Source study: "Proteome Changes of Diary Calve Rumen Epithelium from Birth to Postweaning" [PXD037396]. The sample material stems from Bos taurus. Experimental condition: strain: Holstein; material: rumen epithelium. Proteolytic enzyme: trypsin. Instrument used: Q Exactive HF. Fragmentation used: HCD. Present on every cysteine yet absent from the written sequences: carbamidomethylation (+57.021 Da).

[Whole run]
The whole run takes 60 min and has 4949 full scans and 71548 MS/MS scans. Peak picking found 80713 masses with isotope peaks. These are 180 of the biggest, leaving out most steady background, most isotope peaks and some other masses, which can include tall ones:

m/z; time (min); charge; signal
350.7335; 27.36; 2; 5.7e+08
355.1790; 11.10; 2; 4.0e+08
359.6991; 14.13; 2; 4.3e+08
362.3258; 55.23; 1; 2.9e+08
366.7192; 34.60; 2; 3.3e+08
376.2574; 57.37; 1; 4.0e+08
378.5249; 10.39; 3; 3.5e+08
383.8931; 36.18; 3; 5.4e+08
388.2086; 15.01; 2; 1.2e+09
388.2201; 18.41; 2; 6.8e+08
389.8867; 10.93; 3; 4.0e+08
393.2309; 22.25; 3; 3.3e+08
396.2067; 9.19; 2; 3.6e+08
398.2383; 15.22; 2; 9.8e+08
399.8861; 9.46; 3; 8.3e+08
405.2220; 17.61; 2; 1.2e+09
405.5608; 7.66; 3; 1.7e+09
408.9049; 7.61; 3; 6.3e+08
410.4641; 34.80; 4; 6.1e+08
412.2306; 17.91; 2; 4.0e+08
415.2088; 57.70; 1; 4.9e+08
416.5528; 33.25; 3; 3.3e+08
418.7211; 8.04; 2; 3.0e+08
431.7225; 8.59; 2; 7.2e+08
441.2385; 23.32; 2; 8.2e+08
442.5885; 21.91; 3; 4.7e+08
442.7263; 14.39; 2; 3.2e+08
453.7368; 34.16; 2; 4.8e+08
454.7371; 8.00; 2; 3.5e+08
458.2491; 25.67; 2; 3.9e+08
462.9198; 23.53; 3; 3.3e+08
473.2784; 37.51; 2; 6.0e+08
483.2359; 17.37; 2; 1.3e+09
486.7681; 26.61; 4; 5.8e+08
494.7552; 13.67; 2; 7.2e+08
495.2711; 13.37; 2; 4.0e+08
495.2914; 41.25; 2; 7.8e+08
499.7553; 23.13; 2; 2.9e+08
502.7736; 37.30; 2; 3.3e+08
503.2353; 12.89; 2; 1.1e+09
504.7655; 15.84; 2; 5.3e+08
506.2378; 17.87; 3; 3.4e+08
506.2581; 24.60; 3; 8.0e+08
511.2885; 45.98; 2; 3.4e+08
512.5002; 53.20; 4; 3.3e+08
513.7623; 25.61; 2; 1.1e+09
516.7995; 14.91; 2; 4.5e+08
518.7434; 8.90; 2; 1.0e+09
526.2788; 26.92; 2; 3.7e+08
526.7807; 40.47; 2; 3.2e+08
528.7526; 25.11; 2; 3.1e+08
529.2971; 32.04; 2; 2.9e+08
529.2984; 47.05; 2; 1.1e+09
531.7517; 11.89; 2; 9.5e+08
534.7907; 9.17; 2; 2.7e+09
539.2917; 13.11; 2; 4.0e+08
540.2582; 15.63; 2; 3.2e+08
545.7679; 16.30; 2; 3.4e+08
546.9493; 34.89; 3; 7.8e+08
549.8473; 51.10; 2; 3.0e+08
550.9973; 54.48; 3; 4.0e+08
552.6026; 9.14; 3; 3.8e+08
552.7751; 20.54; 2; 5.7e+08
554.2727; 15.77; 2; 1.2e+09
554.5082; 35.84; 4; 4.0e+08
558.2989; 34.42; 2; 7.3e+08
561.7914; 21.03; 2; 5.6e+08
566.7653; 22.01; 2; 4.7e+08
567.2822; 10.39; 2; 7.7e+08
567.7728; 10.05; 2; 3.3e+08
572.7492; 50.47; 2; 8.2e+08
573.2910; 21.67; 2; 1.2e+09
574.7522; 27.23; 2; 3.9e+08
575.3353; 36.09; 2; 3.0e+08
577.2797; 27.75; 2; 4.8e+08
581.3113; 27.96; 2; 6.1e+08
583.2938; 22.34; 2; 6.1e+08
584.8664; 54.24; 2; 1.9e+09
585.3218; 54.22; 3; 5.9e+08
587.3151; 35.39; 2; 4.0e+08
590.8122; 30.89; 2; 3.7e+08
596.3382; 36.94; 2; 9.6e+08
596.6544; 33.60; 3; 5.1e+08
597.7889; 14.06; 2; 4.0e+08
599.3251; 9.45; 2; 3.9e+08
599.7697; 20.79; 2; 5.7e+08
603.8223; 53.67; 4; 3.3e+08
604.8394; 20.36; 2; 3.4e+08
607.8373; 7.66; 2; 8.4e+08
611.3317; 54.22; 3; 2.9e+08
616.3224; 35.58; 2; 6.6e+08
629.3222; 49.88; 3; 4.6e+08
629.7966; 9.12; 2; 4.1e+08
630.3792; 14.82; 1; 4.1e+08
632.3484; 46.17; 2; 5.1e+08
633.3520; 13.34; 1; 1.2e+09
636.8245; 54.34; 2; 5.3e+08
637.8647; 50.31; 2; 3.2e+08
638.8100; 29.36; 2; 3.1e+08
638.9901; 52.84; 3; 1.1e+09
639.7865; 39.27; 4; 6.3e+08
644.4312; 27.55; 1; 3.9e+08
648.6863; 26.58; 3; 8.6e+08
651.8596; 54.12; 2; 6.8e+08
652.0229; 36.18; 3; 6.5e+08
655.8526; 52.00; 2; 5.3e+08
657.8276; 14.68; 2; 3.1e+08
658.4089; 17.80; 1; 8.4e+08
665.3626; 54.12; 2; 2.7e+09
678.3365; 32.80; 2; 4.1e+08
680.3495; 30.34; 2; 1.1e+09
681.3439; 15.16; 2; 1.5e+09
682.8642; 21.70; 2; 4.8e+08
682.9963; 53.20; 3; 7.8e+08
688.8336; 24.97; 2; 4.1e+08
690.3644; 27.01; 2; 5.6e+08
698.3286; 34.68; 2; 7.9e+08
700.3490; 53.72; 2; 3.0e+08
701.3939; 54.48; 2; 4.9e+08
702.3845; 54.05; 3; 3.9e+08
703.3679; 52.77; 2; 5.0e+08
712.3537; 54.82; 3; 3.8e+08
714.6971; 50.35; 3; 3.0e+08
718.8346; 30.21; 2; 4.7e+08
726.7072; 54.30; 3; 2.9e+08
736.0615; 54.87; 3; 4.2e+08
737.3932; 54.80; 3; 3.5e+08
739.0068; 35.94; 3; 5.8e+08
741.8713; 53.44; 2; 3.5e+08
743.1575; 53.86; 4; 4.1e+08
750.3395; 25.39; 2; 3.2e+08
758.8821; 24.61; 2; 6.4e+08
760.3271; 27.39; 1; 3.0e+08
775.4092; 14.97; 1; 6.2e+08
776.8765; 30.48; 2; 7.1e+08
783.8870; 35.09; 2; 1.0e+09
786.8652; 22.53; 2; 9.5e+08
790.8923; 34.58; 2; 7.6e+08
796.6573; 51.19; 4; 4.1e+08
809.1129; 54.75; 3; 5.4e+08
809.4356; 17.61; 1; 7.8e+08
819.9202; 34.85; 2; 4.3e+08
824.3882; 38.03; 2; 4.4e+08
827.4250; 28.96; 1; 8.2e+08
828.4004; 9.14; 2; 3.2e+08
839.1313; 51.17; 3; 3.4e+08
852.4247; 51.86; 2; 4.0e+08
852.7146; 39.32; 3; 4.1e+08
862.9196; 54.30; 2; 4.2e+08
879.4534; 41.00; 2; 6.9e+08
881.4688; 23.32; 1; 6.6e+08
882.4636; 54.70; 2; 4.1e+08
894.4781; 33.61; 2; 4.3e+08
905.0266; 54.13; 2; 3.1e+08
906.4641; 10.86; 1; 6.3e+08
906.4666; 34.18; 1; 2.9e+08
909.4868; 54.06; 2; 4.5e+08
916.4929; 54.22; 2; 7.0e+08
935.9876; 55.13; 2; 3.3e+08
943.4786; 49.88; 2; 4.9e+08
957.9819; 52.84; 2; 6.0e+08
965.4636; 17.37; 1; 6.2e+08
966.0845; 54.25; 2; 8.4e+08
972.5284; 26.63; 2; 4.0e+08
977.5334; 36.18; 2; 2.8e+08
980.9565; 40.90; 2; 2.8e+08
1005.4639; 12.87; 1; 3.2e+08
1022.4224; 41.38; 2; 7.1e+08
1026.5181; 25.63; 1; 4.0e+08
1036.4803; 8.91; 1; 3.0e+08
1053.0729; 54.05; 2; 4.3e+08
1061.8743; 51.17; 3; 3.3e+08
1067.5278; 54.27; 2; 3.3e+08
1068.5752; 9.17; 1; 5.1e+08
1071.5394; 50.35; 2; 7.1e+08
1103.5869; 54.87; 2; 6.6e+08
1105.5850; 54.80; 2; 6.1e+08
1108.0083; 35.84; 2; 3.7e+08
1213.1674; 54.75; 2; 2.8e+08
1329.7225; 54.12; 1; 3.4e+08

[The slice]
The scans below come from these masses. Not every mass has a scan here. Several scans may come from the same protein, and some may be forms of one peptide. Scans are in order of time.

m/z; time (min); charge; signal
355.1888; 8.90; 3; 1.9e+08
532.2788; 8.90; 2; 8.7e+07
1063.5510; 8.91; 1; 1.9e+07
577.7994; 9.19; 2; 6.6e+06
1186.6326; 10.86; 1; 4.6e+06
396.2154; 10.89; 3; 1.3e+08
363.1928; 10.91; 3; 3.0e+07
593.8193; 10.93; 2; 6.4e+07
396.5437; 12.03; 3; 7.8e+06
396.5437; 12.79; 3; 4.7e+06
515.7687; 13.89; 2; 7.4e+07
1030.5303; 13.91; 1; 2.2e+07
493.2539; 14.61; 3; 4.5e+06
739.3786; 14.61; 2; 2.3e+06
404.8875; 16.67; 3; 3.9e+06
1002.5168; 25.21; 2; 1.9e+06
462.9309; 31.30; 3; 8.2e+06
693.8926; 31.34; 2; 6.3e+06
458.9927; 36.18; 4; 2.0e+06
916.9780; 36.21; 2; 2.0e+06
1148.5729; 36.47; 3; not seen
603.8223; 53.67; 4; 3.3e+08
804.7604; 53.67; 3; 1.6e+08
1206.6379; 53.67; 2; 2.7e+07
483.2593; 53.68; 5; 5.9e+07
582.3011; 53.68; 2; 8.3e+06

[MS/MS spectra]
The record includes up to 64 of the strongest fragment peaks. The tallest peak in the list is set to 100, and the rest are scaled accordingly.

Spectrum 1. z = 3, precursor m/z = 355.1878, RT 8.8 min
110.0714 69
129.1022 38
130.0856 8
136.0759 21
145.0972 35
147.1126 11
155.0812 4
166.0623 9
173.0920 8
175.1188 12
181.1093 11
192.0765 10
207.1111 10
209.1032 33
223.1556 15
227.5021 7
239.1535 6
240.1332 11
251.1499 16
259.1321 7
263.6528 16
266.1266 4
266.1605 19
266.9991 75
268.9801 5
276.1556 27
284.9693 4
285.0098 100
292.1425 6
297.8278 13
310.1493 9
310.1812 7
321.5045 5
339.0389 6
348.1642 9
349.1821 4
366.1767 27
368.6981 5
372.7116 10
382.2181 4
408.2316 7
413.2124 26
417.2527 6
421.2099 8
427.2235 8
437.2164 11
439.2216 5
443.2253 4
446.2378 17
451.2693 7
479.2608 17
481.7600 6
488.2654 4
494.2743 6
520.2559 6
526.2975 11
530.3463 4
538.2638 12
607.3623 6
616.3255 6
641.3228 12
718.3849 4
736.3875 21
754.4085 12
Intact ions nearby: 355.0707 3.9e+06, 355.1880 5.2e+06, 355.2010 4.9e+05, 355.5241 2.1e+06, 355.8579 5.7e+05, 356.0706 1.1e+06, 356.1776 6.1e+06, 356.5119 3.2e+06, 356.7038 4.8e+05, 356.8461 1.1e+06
Interpretation: TAHIDIHKE
Certainty: firm
From: Protein S100-A12 (S100A12, P79105)
Annotation: 110.0714 imm H; 145.0972 a2; 155.0812 b2-H2O; 173.0920 b2; 207.1111 y3^2+; 259.1321 y2-NH3; 263.6528 y4^2+; 276.1556 y2; 292.1425 b3-H2O; 297.8278 y7^3+; 310.1493 b3; 321.5045 y8^3+; 349.1821 precursor-H2O^3+; 366.1767 int HID; 368.6981 y6-H2O^2+; 413.2124 y3; 437.2164 int AHID; 446.2378 y7^2+; 479.2608 int HIDI; 481.7600 y8^2+; 494.2743 int DIHK; 520.2559 b5-H2O; 526.2975 y4; 538.2638 b5; 641.3228 y5; 754.4085 y6

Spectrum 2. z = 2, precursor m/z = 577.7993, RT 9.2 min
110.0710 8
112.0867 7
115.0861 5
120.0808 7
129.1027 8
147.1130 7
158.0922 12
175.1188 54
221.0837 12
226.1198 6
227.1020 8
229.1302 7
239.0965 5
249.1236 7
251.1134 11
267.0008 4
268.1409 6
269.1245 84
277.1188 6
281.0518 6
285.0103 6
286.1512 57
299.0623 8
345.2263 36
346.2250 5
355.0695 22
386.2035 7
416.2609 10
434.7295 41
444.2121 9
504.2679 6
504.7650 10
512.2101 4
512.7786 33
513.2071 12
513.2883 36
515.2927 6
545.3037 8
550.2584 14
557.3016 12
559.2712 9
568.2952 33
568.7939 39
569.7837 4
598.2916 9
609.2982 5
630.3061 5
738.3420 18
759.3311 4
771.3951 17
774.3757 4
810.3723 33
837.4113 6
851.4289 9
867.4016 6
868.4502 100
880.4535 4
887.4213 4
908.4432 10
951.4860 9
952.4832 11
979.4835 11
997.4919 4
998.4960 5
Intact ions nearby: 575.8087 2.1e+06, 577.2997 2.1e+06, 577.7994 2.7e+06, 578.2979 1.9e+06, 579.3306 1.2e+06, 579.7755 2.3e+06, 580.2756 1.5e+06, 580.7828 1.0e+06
Interpretation: ERPPEEVAAR isolated at M+1
Certainty: good
From: MICOS complex subunit MIC60 (IMMT, F1MXX0)
Annotation: 112.0867 imm R-NH3; 158.0922 y1-NH3; 175.1188 y1; 227.1020 int PE; 229.1302 y2-NH3; 268.1409 b2-H2O; 269.1245 b2-NH3; 286.1512 b2; 386.2035 y7^2+; 416.2609 y4; 434.7295 y8^2+; 504.2679 y9-NH3^2+; 504.7650 y9-NH3^2+ iso1; 512.7786 y9^2+; 545.3037 y5; 568.2952 precursor-H2O^2+; 568.7939 precursor-H2O^2+ iso1; 609.2982 b5; 738.3420 b6; 771.3951 y7; 837.4113 b7; 851.4289 y8-NH3; 868.4502 y8; 880.4535 a8; 908.4432 b8; 951.4860 a9; 952.4832 a9 iso1; 979.4835 b9
Another precursor seems to contribute: ERPSQPDGLR (2+, m/z 577.80): 345.2263 y3; 557.3016 y5; 598.2916 b5; 810.3723 b7

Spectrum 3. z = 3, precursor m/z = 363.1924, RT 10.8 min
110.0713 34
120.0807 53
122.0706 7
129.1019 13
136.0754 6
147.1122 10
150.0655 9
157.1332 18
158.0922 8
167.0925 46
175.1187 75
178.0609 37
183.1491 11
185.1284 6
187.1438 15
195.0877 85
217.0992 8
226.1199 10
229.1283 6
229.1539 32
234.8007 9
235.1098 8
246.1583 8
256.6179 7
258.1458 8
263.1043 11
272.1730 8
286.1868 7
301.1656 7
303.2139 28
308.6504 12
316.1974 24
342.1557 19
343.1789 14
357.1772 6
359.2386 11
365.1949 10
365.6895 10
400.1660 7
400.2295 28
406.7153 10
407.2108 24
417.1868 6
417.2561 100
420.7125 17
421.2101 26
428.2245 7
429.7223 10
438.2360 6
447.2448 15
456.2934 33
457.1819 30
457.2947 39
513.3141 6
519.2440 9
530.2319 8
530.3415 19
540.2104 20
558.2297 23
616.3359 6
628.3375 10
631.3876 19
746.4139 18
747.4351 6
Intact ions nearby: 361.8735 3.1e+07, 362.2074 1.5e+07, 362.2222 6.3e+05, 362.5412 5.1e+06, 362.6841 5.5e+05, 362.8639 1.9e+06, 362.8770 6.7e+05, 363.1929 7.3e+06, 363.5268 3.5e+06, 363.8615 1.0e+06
Interpretation: GHFDTLNKR
Certainty: firm
From: Protein S100-A12 (S100A12, P79105)
Annotation: 110.0713 imm H; 120.0807 imm F; 158.0922 y1-NH3; 167.0925 a2; 175.1187 y1; 195.0877 b2; 263.1043 int FD; 286.1868 y2-NH3; 303.2139 y2; 316.1974 y5^2+; 342.1557 b3; 365.1949 y6-NH3^2+; 400.2295 y3-NH3; 417.2561 y3; 438.2360 y7-H2O^2+; 447.2448 y7^2+; 457.1819 b4; 513.3141 y4-NH3; 530.2319 a5; 530.3415 y4; 558.2297 b5; 631.3876 y5; 746.4139 y6

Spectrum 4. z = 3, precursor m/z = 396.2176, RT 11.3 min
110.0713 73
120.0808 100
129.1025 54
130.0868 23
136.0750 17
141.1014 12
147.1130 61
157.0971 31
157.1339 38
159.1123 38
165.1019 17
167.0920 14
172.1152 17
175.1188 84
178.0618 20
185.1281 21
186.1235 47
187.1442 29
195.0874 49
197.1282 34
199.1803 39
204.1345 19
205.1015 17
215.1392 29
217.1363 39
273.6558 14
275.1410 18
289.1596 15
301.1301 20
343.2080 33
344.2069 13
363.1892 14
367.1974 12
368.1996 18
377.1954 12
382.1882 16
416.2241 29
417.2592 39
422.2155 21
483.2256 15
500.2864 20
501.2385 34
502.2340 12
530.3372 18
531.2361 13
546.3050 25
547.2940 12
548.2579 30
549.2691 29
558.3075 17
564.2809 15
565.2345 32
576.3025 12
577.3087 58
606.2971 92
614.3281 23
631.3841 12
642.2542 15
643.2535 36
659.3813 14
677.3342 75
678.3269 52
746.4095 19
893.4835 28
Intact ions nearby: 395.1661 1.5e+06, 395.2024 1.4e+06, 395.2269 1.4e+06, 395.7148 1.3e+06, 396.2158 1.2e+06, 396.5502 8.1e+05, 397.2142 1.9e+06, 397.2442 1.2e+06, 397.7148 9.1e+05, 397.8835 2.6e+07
Relative to scan 3, the neutral mass is about 99.08 Da heavier. The two peak together, so the shorter may have broken off the longer in the ion source. The peaks in common include that scan's y1, y3, y4, y5 and y6.
Interpretation: VGHFDTLNKR
Certainty: firm
From: Protein S100-A12 (S100A12, P79105)
Annotation: 110.0713 imm H; 120.0808 imm F; 129.1025 a2; 157.0971 b2; 175.1188 y1; 417.2592 y3; 530.3372 y4; 631.3841 y5; 746.4095 y6; 893.4835 y7

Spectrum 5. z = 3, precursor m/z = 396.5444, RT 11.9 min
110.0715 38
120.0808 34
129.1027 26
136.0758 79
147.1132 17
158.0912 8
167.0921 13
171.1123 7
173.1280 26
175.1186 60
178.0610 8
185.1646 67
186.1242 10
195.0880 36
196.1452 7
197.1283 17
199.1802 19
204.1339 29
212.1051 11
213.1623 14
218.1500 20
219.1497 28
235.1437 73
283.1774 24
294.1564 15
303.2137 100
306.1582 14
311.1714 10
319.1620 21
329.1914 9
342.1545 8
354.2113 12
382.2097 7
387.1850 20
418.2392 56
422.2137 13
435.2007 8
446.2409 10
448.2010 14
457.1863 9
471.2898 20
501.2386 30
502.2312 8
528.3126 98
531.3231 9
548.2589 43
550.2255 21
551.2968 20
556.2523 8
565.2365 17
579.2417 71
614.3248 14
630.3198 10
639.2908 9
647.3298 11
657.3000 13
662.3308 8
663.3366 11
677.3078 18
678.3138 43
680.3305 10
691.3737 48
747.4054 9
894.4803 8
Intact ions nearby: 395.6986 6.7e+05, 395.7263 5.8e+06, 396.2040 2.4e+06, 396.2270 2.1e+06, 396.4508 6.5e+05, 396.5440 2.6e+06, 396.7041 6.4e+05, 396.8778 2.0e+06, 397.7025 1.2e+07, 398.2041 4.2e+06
Against scan 4, this peptide measures about 0.98 Da heavier. Recurring here: scan 4's y1. Moved by the same mass: scan 4's y3 to 418.2392, y4 to 531.3231, y6 to 747.4054, y7 to 894.4803.
Interpretation: VGHFDTLN[Deamidated]KR
Certainty: firm
From: Protein S100-A12 (S100A12, P79105)
Annotation: 110.0715 imm H; 120.0808 imm F; 129.1027 a2; 158.0912 y1-NH3; 175.1186 y1; 294.1564 b3; 303.2137 y2; 342.1545 int GHF; 418.2392 y3; 457.1863 int GHFD; 531.3231 y4; 556.2523 b5; 639.2908 b6-H2O; 657.3000 b6; 747.4054 y6; 894.4803 y7

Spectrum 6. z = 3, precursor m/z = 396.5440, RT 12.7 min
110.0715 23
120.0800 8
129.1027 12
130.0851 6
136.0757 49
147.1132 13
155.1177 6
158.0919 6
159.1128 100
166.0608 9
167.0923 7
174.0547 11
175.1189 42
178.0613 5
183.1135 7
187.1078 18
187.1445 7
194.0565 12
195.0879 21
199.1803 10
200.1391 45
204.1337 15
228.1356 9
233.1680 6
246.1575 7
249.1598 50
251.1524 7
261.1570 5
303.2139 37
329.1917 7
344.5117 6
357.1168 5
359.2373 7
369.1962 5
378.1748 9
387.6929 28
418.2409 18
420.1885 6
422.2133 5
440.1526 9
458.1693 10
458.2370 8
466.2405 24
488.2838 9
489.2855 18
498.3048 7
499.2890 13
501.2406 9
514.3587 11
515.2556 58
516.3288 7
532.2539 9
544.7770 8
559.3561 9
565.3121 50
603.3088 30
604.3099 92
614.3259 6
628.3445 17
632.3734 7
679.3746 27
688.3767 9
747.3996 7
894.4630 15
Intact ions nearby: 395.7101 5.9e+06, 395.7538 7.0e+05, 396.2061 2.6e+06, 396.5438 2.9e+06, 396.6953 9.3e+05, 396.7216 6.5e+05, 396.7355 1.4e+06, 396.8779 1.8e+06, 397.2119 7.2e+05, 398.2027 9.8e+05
Same precursor as scan 5. Shared peaks include that scan's y1, y2, y3, y6 and y7.
Interpretation: VGHFDTLN[Deamidated]KR
Certainty: firm
From: Protein S100-A12 (S100A12, P79105)
Annotation: 110.0715 imm H; 120.0800 imm F; 129.1027 a2; 158.0919 y1-NH3; 175.1189 y1; 303.2139 y2; 344.5117 y8^3+; 418.2409 y3; 544.7770 y9^2+; 632.3734 y5; 747.3996 y6; 894.4630 y7

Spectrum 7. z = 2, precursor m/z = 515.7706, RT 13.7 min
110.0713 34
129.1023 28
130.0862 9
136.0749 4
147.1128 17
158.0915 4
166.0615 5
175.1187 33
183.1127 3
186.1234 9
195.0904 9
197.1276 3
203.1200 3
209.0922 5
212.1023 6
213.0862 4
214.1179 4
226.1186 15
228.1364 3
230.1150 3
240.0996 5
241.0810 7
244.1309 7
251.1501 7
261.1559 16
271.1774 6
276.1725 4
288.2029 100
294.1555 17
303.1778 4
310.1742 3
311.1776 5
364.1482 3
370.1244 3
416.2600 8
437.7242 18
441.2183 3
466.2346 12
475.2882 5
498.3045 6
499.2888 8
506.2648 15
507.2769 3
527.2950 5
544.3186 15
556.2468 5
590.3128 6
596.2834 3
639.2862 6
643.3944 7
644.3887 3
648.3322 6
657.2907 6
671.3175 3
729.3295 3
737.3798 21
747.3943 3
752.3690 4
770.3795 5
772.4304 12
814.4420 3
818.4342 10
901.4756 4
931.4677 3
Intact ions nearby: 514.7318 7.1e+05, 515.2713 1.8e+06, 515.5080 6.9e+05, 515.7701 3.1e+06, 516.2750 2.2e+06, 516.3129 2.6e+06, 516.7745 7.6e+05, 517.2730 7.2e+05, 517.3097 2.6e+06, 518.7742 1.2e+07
Compared with scan 4, this peptide measures about 156.10 Da lighter. Shifted by that mass: that scan's y3 to 261.1559 (y2 here), y5 to 475.2882 (y4 here), y6 to 590.3128 (y5 here), y7 to 737.3798 (y6 here).
Interpretation: VGHFDTLNK
Certainty: firm
From: Protein S100-A12 (S100A12, P79105)
Annotation: 110.0713 imm H; 129.1023 a2; 130.0862 y1-NH3; 147.1128 y1; 244.1309 y2-NH3; 261.1559 y2; 294.1555 b3; 364.1482 int FDT; 437.7242 y7^2+; 441.2183 b4; 466.2346 y8^2+; 475.2882 y4; 556.2468 b5; 590.3128 y5; 639.2862 b6-H2O; 657.2907 b6; 737.3798 y6; 752.3690 b7-H2O; 770.3795 b7; 931.4677 y8

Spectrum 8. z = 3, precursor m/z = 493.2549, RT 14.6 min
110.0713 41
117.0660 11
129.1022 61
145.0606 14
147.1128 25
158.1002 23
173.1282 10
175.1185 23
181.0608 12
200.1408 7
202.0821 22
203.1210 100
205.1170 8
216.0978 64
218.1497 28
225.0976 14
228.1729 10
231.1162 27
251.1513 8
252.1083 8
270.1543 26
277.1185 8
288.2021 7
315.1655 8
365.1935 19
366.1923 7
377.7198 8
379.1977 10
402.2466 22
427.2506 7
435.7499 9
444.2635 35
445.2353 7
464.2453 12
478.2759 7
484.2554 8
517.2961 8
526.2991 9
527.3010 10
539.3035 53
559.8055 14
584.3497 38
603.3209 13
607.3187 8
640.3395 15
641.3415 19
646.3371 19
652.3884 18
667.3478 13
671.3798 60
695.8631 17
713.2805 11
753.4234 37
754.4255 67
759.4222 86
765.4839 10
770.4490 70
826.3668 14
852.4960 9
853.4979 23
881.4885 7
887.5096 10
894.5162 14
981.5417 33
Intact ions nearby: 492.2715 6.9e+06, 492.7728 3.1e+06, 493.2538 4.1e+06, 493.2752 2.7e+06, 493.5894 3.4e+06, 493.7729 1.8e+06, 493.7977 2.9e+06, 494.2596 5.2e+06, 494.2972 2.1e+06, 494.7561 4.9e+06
Interpretation: SGGASHSELIHNLR
Certainty: firm
From: Protein-L-isoaspartate(D-aspartate) O-methyltransferase (PCMT1, P15246)
Annotation: 110.0713 imm H; 117.0660 a2; 145.0606 b2; 175.1185 y1; 202.0821 b3; 216.0978 int GAS; 270.1543 y4^2+; 288.2021 y2; 365.1935 int IHN; 402.2466 y3; 445.2353 y12^3+; 464.2453 y13^3+; 478.2759 int LIHN; 539.3035 y4; 559.8055 y9^2+; 603.3209 y10^2+; 652.3884 y5; 667.3478 y12^2+; 695.8631 y13^2+; 713.2805 b8; 826.3668 b9; 894.5162 y7; 981.5417 y8

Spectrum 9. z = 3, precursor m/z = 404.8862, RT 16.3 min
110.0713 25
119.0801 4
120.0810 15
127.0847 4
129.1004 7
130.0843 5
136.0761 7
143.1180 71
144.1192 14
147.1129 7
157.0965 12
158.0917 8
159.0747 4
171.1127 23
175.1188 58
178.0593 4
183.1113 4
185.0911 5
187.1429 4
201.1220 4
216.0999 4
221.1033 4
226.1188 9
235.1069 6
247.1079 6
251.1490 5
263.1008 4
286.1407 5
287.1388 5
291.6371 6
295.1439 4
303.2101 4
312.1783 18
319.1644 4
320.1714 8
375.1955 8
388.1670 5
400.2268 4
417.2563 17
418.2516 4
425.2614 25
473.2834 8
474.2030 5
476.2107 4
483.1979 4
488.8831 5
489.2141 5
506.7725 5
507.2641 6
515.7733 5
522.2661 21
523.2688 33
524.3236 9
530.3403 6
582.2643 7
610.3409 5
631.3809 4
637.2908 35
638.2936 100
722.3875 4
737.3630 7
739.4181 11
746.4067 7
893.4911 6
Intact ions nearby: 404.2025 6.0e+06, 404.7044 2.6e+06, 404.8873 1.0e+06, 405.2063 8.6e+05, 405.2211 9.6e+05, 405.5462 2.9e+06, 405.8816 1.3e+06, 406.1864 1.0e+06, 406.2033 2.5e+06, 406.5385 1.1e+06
Compared with scan 4, this peptide measures about 26.01 Da heavier. The peaks in common include that scan's y1, y3, y4, y5, y6 and y7.
Interpretation: [Delta:H(2)C(2)]-VGHFDTLNKR
Certainty: fair
From: Protein S100-A12 (S100A12, P79105), if the peptide is right
Annotation: 110.0713 imm H; 120.0810 imm F; 158.0917 y1-NH3; 175.1188 y1; 183.1113 b2; 291.6371 b5^2+; 303.2101 y2; 320.1714 b3; 400.2268 y3-NH3; 417.2563 y3; 506.7725 y8-H2O^2+; 507.2641 y8-NH3^2+; 515.7733 y8^2+; 530.3403 y4; 582.2643 b5; 631.3809 y5; 746.4067 y6; 893.4911 y7

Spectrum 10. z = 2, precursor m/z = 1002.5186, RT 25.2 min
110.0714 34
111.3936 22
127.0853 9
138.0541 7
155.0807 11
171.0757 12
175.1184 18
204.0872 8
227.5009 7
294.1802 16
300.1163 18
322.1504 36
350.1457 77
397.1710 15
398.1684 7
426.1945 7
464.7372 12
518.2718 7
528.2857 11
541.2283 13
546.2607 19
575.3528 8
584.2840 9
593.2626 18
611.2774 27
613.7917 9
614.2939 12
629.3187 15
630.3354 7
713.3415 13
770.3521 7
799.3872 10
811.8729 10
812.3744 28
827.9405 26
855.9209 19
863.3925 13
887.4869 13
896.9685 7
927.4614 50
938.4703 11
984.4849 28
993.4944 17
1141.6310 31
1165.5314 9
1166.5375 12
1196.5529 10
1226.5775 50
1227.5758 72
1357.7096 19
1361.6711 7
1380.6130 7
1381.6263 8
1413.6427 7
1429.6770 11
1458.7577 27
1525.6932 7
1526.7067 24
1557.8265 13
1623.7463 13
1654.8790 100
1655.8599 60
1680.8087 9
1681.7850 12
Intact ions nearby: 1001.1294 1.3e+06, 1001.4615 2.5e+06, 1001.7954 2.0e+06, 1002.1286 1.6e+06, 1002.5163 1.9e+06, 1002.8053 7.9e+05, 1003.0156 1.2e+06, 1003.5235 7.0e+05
Interpretation: [Delta:H(2)C(2)]-EGHPVTSEPSRPEPAIFK
Certainty: fair
From: Thiosulfate sulfurtransferase (TST, P00586), if the peptide is right
Annotation: 110.0714 imm H; 294.1802 y2; 322.1504 a3; 350.1457 b3; 518.2718 a5; 546.2607 b5; 575.3528 y5; 799.3872 b15^2+; 827.9405 y15^2+; 855.9209 b16^2+; 863.3925 b8; 993.4944 precursor-H2O^2+; 1141.6310 y10; 1357.7096 y12; 1429.6770 b13; 1458.7577 y13; 1526.7067 b14; 1557.8265 y14; 1654.8790 y15

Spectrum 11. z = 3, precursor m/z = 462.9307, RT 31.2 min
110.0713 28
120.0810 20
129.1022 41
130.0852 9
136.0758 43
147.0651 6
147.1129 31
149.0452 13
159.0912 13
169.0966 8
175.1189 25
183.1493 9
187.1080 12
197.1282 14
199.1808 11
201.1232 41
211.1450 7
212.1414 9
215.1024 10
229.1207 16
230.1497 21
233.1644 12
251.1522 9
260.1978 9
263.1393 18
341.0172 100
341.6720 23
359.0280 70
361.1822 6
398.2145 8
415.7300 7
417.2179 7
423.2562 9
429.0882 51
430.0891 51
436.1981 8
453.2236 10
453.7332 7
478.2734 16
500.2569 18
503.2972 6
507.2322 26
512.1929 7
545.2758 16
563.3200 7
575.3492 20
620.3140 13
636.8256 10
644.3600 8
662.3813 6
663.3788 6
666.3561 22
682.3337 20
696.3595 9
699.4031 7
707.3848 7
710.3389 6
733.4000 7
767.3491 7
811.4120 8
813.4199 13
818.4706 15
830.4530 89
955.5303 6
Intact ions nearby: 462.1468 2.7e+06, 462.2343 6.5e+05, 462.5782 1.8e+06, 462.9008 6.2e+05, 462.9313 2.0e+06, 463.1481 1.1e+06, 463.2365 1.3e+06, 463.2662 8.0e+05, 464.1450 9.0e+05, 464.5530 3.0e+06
Interpretation: VDLTKPLIATCR
Certainty: firm
From: Thiosulfate sulfurtransferase (TST, P00586)
Annotation: 175.1189 y1; 187.1080 a2; 215.1024 b2; 415.7300 y7^2+; 436.1981 y3; 507.2322 y4; 620.3140 y5; 644.3600 y11^2+; 733.4000 y6; 813.4199 y7-NH3; 830.4530 y7

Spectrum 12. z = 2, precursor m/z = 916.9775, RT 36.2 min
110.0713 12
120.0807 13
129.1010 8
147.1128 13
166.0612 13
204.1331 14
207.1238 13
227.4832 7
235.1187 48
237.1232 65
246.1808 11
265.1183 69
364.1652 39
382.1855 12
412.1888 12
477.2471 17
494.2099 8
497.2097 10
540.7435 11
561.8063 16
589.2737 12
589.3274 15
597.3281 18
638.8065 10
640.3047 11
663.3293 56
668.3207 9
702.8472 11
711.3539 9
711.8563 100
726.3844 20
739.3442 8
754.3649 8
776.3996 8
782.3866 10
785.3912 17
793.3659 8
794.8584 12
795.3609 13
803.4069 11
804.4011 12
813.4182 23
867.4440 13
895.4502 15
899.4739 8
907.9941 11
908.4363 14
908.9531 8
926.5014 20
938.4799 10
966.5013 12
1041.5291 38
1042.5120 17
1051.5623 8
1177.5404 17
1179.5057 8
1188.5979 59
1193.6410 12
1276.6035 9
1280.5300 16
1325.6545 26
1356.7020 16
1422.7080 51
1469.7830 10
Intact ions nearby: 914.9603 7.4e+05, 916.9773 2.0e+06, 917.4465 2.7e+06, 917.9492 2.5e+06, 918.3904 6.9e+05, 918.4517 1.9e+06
Interpretation: KGVTACHIALAAYLCGK
Certainty: firm
From: Thiosulfate sulfurtransferase (TST, P00586)
Annotation: 110.0713 imm H; 129.1010 y1-H2O; 147.1128 y1; 204.1331 y2; 364.1652 y3; 477.2471 y4; 561.8063 b11^2+; 597.3281 b12^2+; 640.3047 y5; 711.3539 y6; 726.3844 b14-H2O^2+; 754.3649 b7; 782.3866 y7; 867.4440 b8; 938.4799 b9; 966.5013 y9; 1051.5623 b10; 1193.6410 b12; 1356.7020 b13; 1469.7830 b14

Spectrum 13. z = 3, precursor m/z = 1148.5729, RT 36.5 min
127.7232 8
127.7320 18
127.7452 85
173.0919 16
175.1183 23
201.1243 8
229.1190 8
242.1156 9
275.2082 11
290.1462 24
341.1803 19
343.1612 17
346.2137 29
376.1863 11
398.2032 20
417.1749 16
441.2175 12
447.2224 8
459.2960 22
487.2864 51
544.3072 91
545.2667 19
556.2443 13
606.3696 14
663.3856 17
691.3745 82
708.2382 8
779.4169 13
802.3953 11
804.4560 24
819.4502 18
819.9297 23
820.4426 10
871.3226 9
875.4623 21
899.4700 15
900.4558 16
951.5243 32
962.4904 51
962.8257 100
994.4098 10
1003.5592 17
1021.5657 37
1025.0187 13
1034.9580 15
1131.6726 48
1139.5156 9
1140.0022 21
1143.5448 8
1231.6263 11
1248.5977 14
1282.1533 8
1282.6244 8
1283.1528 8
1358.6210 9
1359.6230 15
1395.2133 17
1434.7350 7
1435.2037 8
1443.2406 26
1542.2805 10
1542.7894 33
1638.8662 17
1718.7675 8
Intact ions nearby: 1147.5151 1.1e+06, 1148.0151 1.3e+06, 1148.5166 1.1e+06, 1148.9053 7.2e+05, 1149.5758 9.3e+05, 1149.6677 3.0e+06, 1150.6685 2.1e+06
Interpretation: TASTPTPPQTGGGLEPQAN[Deamidated]GETPQVAVVVRPDDR
Certainty: fair
Other possibilities: TASTPTPPQTGGGLEPQANGETPQ[Deamidated]VAVVVRPDDR (speculative)
From: Eukaryotic translation initiation factor 4 gamma 1 (EIF4G1, F1MX04)
Annotation, assuming the first: 173.0919 b2; 175.1183 y1; 242.1156 b3-H2O; 290.1462 y2; 343.1612 b4-H2O; 819.4502 y15^2+; 1025.0187 y19^2+; 1231.6263 y24^2+; 1248.5977 b14-H2O; 1282.1533 y25^2+; 1434.7350 y28-NH3^2+; 1443.2406 y28^2+; 1542.2805 y30^2+; 1542.7894 y30^2+ iso1

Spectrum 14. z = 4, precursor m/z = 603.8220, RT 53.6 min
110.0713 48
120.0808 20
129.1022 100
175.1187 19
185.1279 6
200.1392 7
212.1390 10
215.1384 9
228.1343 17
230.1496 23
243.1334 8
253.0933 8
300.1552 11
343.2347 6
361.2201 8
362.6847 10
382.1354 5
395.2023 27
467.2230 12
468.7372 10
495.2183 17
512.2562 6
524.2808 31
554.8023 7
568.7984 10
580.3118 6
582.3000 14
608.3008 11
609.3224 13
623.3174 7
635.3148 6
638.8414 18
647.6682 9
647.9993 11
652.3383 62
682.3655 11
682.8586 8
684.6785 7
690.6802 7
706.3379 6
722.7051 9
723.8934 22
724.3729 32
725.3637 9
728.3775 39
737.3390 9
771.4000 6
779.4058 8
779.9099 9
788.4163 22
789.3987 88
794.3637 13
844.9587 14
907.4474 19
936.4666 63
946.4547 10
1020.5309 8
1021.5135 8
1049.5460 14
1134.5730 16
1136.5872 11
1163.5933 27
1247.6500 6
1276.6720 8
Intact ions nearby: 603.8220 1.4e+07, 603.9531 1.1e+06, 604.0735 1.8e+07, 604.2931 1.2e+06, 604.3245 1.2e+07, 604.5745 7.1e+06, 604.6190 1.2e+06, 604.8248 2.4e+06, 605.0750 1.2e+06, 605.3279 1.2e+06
Interpretation: TKLEDHLEGIINIFHQYSVR
Certainty: firm
From: Protein S100-A12 (S100A12, P79105)
Annotation: 110.0713 imm H; 120.0808 imm F; 175.1187 y1; 200.1392 int IN-CO; 212.1390 b2-H2O; 215.1384 int LE-CO; 228.1343 int IN; 230.1496 b2; 243.1334 int LE; 253.0933 int DH; 300.1552 int LEG; 343.2347 b3; 361.2201 y3; 362.6847 b6^2+; 382.1354 int EDH; 395.2023 y6^2+; 468.7372 y7^2+; 495.2183 int LEDH; 512.2562 b9^2+; 524.2808 y4; 568.7984 b10^2+; 582.3000 y9^2+; 609.3224 y15^3+; 635.3148 y5-NH3; 638.8414 y10^2+; 647.6682 y16^3+; 647.9993 y16^3+ iso1; 652.3383 y5; 682.3655 b12^2+; 690.6802 y17^3+; 723.8934 y12^2+; 728.3775 y18^3+; 779.4058 y13-H2O^2+; 779.9099 y13-NH3^2+; 788.4163 y13^2+; 789.3987 y6; 844.9587 y14^2+; 936.4666 y7; 1049.5460 y8; 1136.5872 b10; 1163.5933 y9; 1276.6720 y10

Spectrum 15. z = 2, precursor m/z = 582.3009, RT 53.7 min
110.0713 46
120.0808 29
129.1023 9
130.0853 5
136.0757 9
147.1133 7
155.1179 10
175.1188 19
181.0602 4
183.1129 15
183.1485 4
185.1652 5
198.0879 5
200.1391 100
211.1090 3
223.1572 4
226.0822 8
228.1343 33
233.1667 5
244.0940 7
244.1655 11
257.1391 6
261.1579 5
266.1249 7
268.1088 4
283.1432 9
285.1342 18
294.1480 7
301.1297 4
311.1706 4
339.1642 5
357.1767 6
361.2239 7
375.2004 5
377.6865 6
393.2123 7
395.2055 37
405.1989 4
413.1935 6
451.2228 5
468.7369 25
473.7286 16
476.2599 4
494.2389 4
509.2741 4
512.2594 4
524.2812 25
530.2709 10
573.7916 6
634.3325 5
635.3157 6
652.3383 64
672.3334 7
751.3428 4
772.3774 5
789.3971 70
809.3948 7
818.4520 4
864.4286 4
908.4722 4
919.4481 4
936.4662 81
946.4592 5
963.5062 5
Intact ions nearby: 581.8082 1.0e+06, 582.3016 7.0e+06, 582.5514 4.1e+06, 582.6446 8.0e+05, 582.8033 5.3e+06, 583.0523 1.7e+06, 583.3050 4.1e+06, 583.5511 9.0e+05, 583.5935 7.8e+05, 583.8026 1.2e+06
Against scan 14, this peptide measures about 1248.67 Da lighter. The two peak together, so the shorter may have broken off the longer in the ion source. Shared peaks include that scan's y1, y3, y4, y5, y6, y6^2+, y7 and y7^2+.
Interpretation: NIFHQYSVR
Certainty: firm
From: Protein S100-A12 (S100A12, P79105) (or a close relative)
Annotation: 110.0713 imm H; 120.0808 imm F; 136.0757 imm Y; 175.1188 y1; 200.1391 a2; 211.1090 b2-NH3; 228.1343 b2; 257.1391 int FH-CO; 261.1579 int IF; 266.1249 int HQ; 285.1342 int FH; 361.2239 y3; 375.2004 b3; 395.2055 y6^2+; 413.1935 int FHQ; 468.7369 y7^2+; 512.2594 b4; 524.2812 y4; 573.7916 precursor-NH3^2+; 634.3325 y5-H2O; 635.3157 y5-NH3; 652.3383 y5; 772.3774 y6-NH3; 789.3971 y6; 919.4481 y7-NH3; 936.4662 y7

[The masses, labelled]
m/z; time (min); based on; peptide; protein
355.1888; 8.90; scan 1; TAHIDIHKE; S100A12
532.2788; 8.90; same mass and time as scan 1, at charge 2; TAHIDIHKE; S100A12
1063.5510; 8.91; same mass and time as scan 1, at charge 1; TAHIDIHKE; S100A12
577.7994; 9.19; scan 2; ERPPEEVAAR isolated at M+1; IMMT
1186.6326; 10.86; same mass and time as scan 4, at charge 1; VGHFDTLNKR; S100A12
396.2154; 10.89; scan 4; VGHFDTLNKR; S100A12
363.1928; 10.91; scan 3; GHFDTLNKR; S100A12
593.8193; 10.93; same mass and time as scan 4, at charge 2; VGHFDTLNKR; S100A12
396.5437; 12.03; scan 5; VGHFDTLN[Deamidated]KR; S100A12
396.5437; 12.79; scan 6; VGHFDTLN[Deamidated]KR; S100A12
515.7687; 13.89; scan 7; VGHFDTLNK; S100A12
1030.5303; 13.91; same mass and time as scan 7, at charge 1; VGHFDTLNK; S100A12
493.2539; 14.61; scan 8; SGGASHSELIHNLR; PCMT1
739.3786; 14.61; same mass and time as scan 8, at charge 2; SGGASHSELIHNLR; PCMT1
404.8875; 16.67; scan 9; [Delta:H(2)C(2)]-VGHFDTLNKR (uncertain); S100A12, if the peptide is right
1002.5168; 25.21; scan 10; [Delta:H(2)C(2)]-EGHPVTSEPSRPEPAIFK (uncertain); TST, if the peptide is right
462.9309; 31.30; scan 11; VDLTKPLIATCR; TST
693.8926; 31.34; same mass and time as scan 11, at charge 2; VDLTKPLIATCR; TST
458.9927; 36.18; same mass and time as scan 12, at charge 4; KGVTACHIALAAYLCGK; TST
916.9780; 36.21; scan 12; KGVTACHIALAAYLCGK; TST
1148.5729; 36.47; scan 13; TASTPTPPQTGGGLEPQAN[Deamidated]GETPQVAVVVRPDDR (site uncertain); EIF4G1
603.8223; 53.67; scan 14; TKLEDHLEGIINIFHQYSVR; S100A12
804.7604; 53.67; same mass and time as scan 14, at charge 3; TKLEDHLEGIINIFHQYSVR; S100A12
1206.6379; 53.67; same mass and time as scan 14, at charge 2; TKLEDHLEGIINIFHQYSVR; S100A12
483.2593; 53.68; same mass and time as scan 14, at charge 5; TKLEDHLEGIINIFHQYSVR; S100A12
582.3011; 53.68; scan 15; NIFHQYSVR; S100A12 (or a close relative)

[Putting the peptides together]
- Scans 1, 3, 4, 5, 6, 7, 14 and 15: 6 peptides of Protein S100-A12 (S100A12, P79105). These scans cover residues 2-31 and 84-92 of its 92 residues. 1 of the peptides could also come from a close relative. Scan 9 may belong here too.
- Scans 11 and 12: 2 peptides of Thiosulfate sulfurtransferase (TST, P00586). These scans cover residues 238-266 of its 297 residues. Scan 10 may belong here too.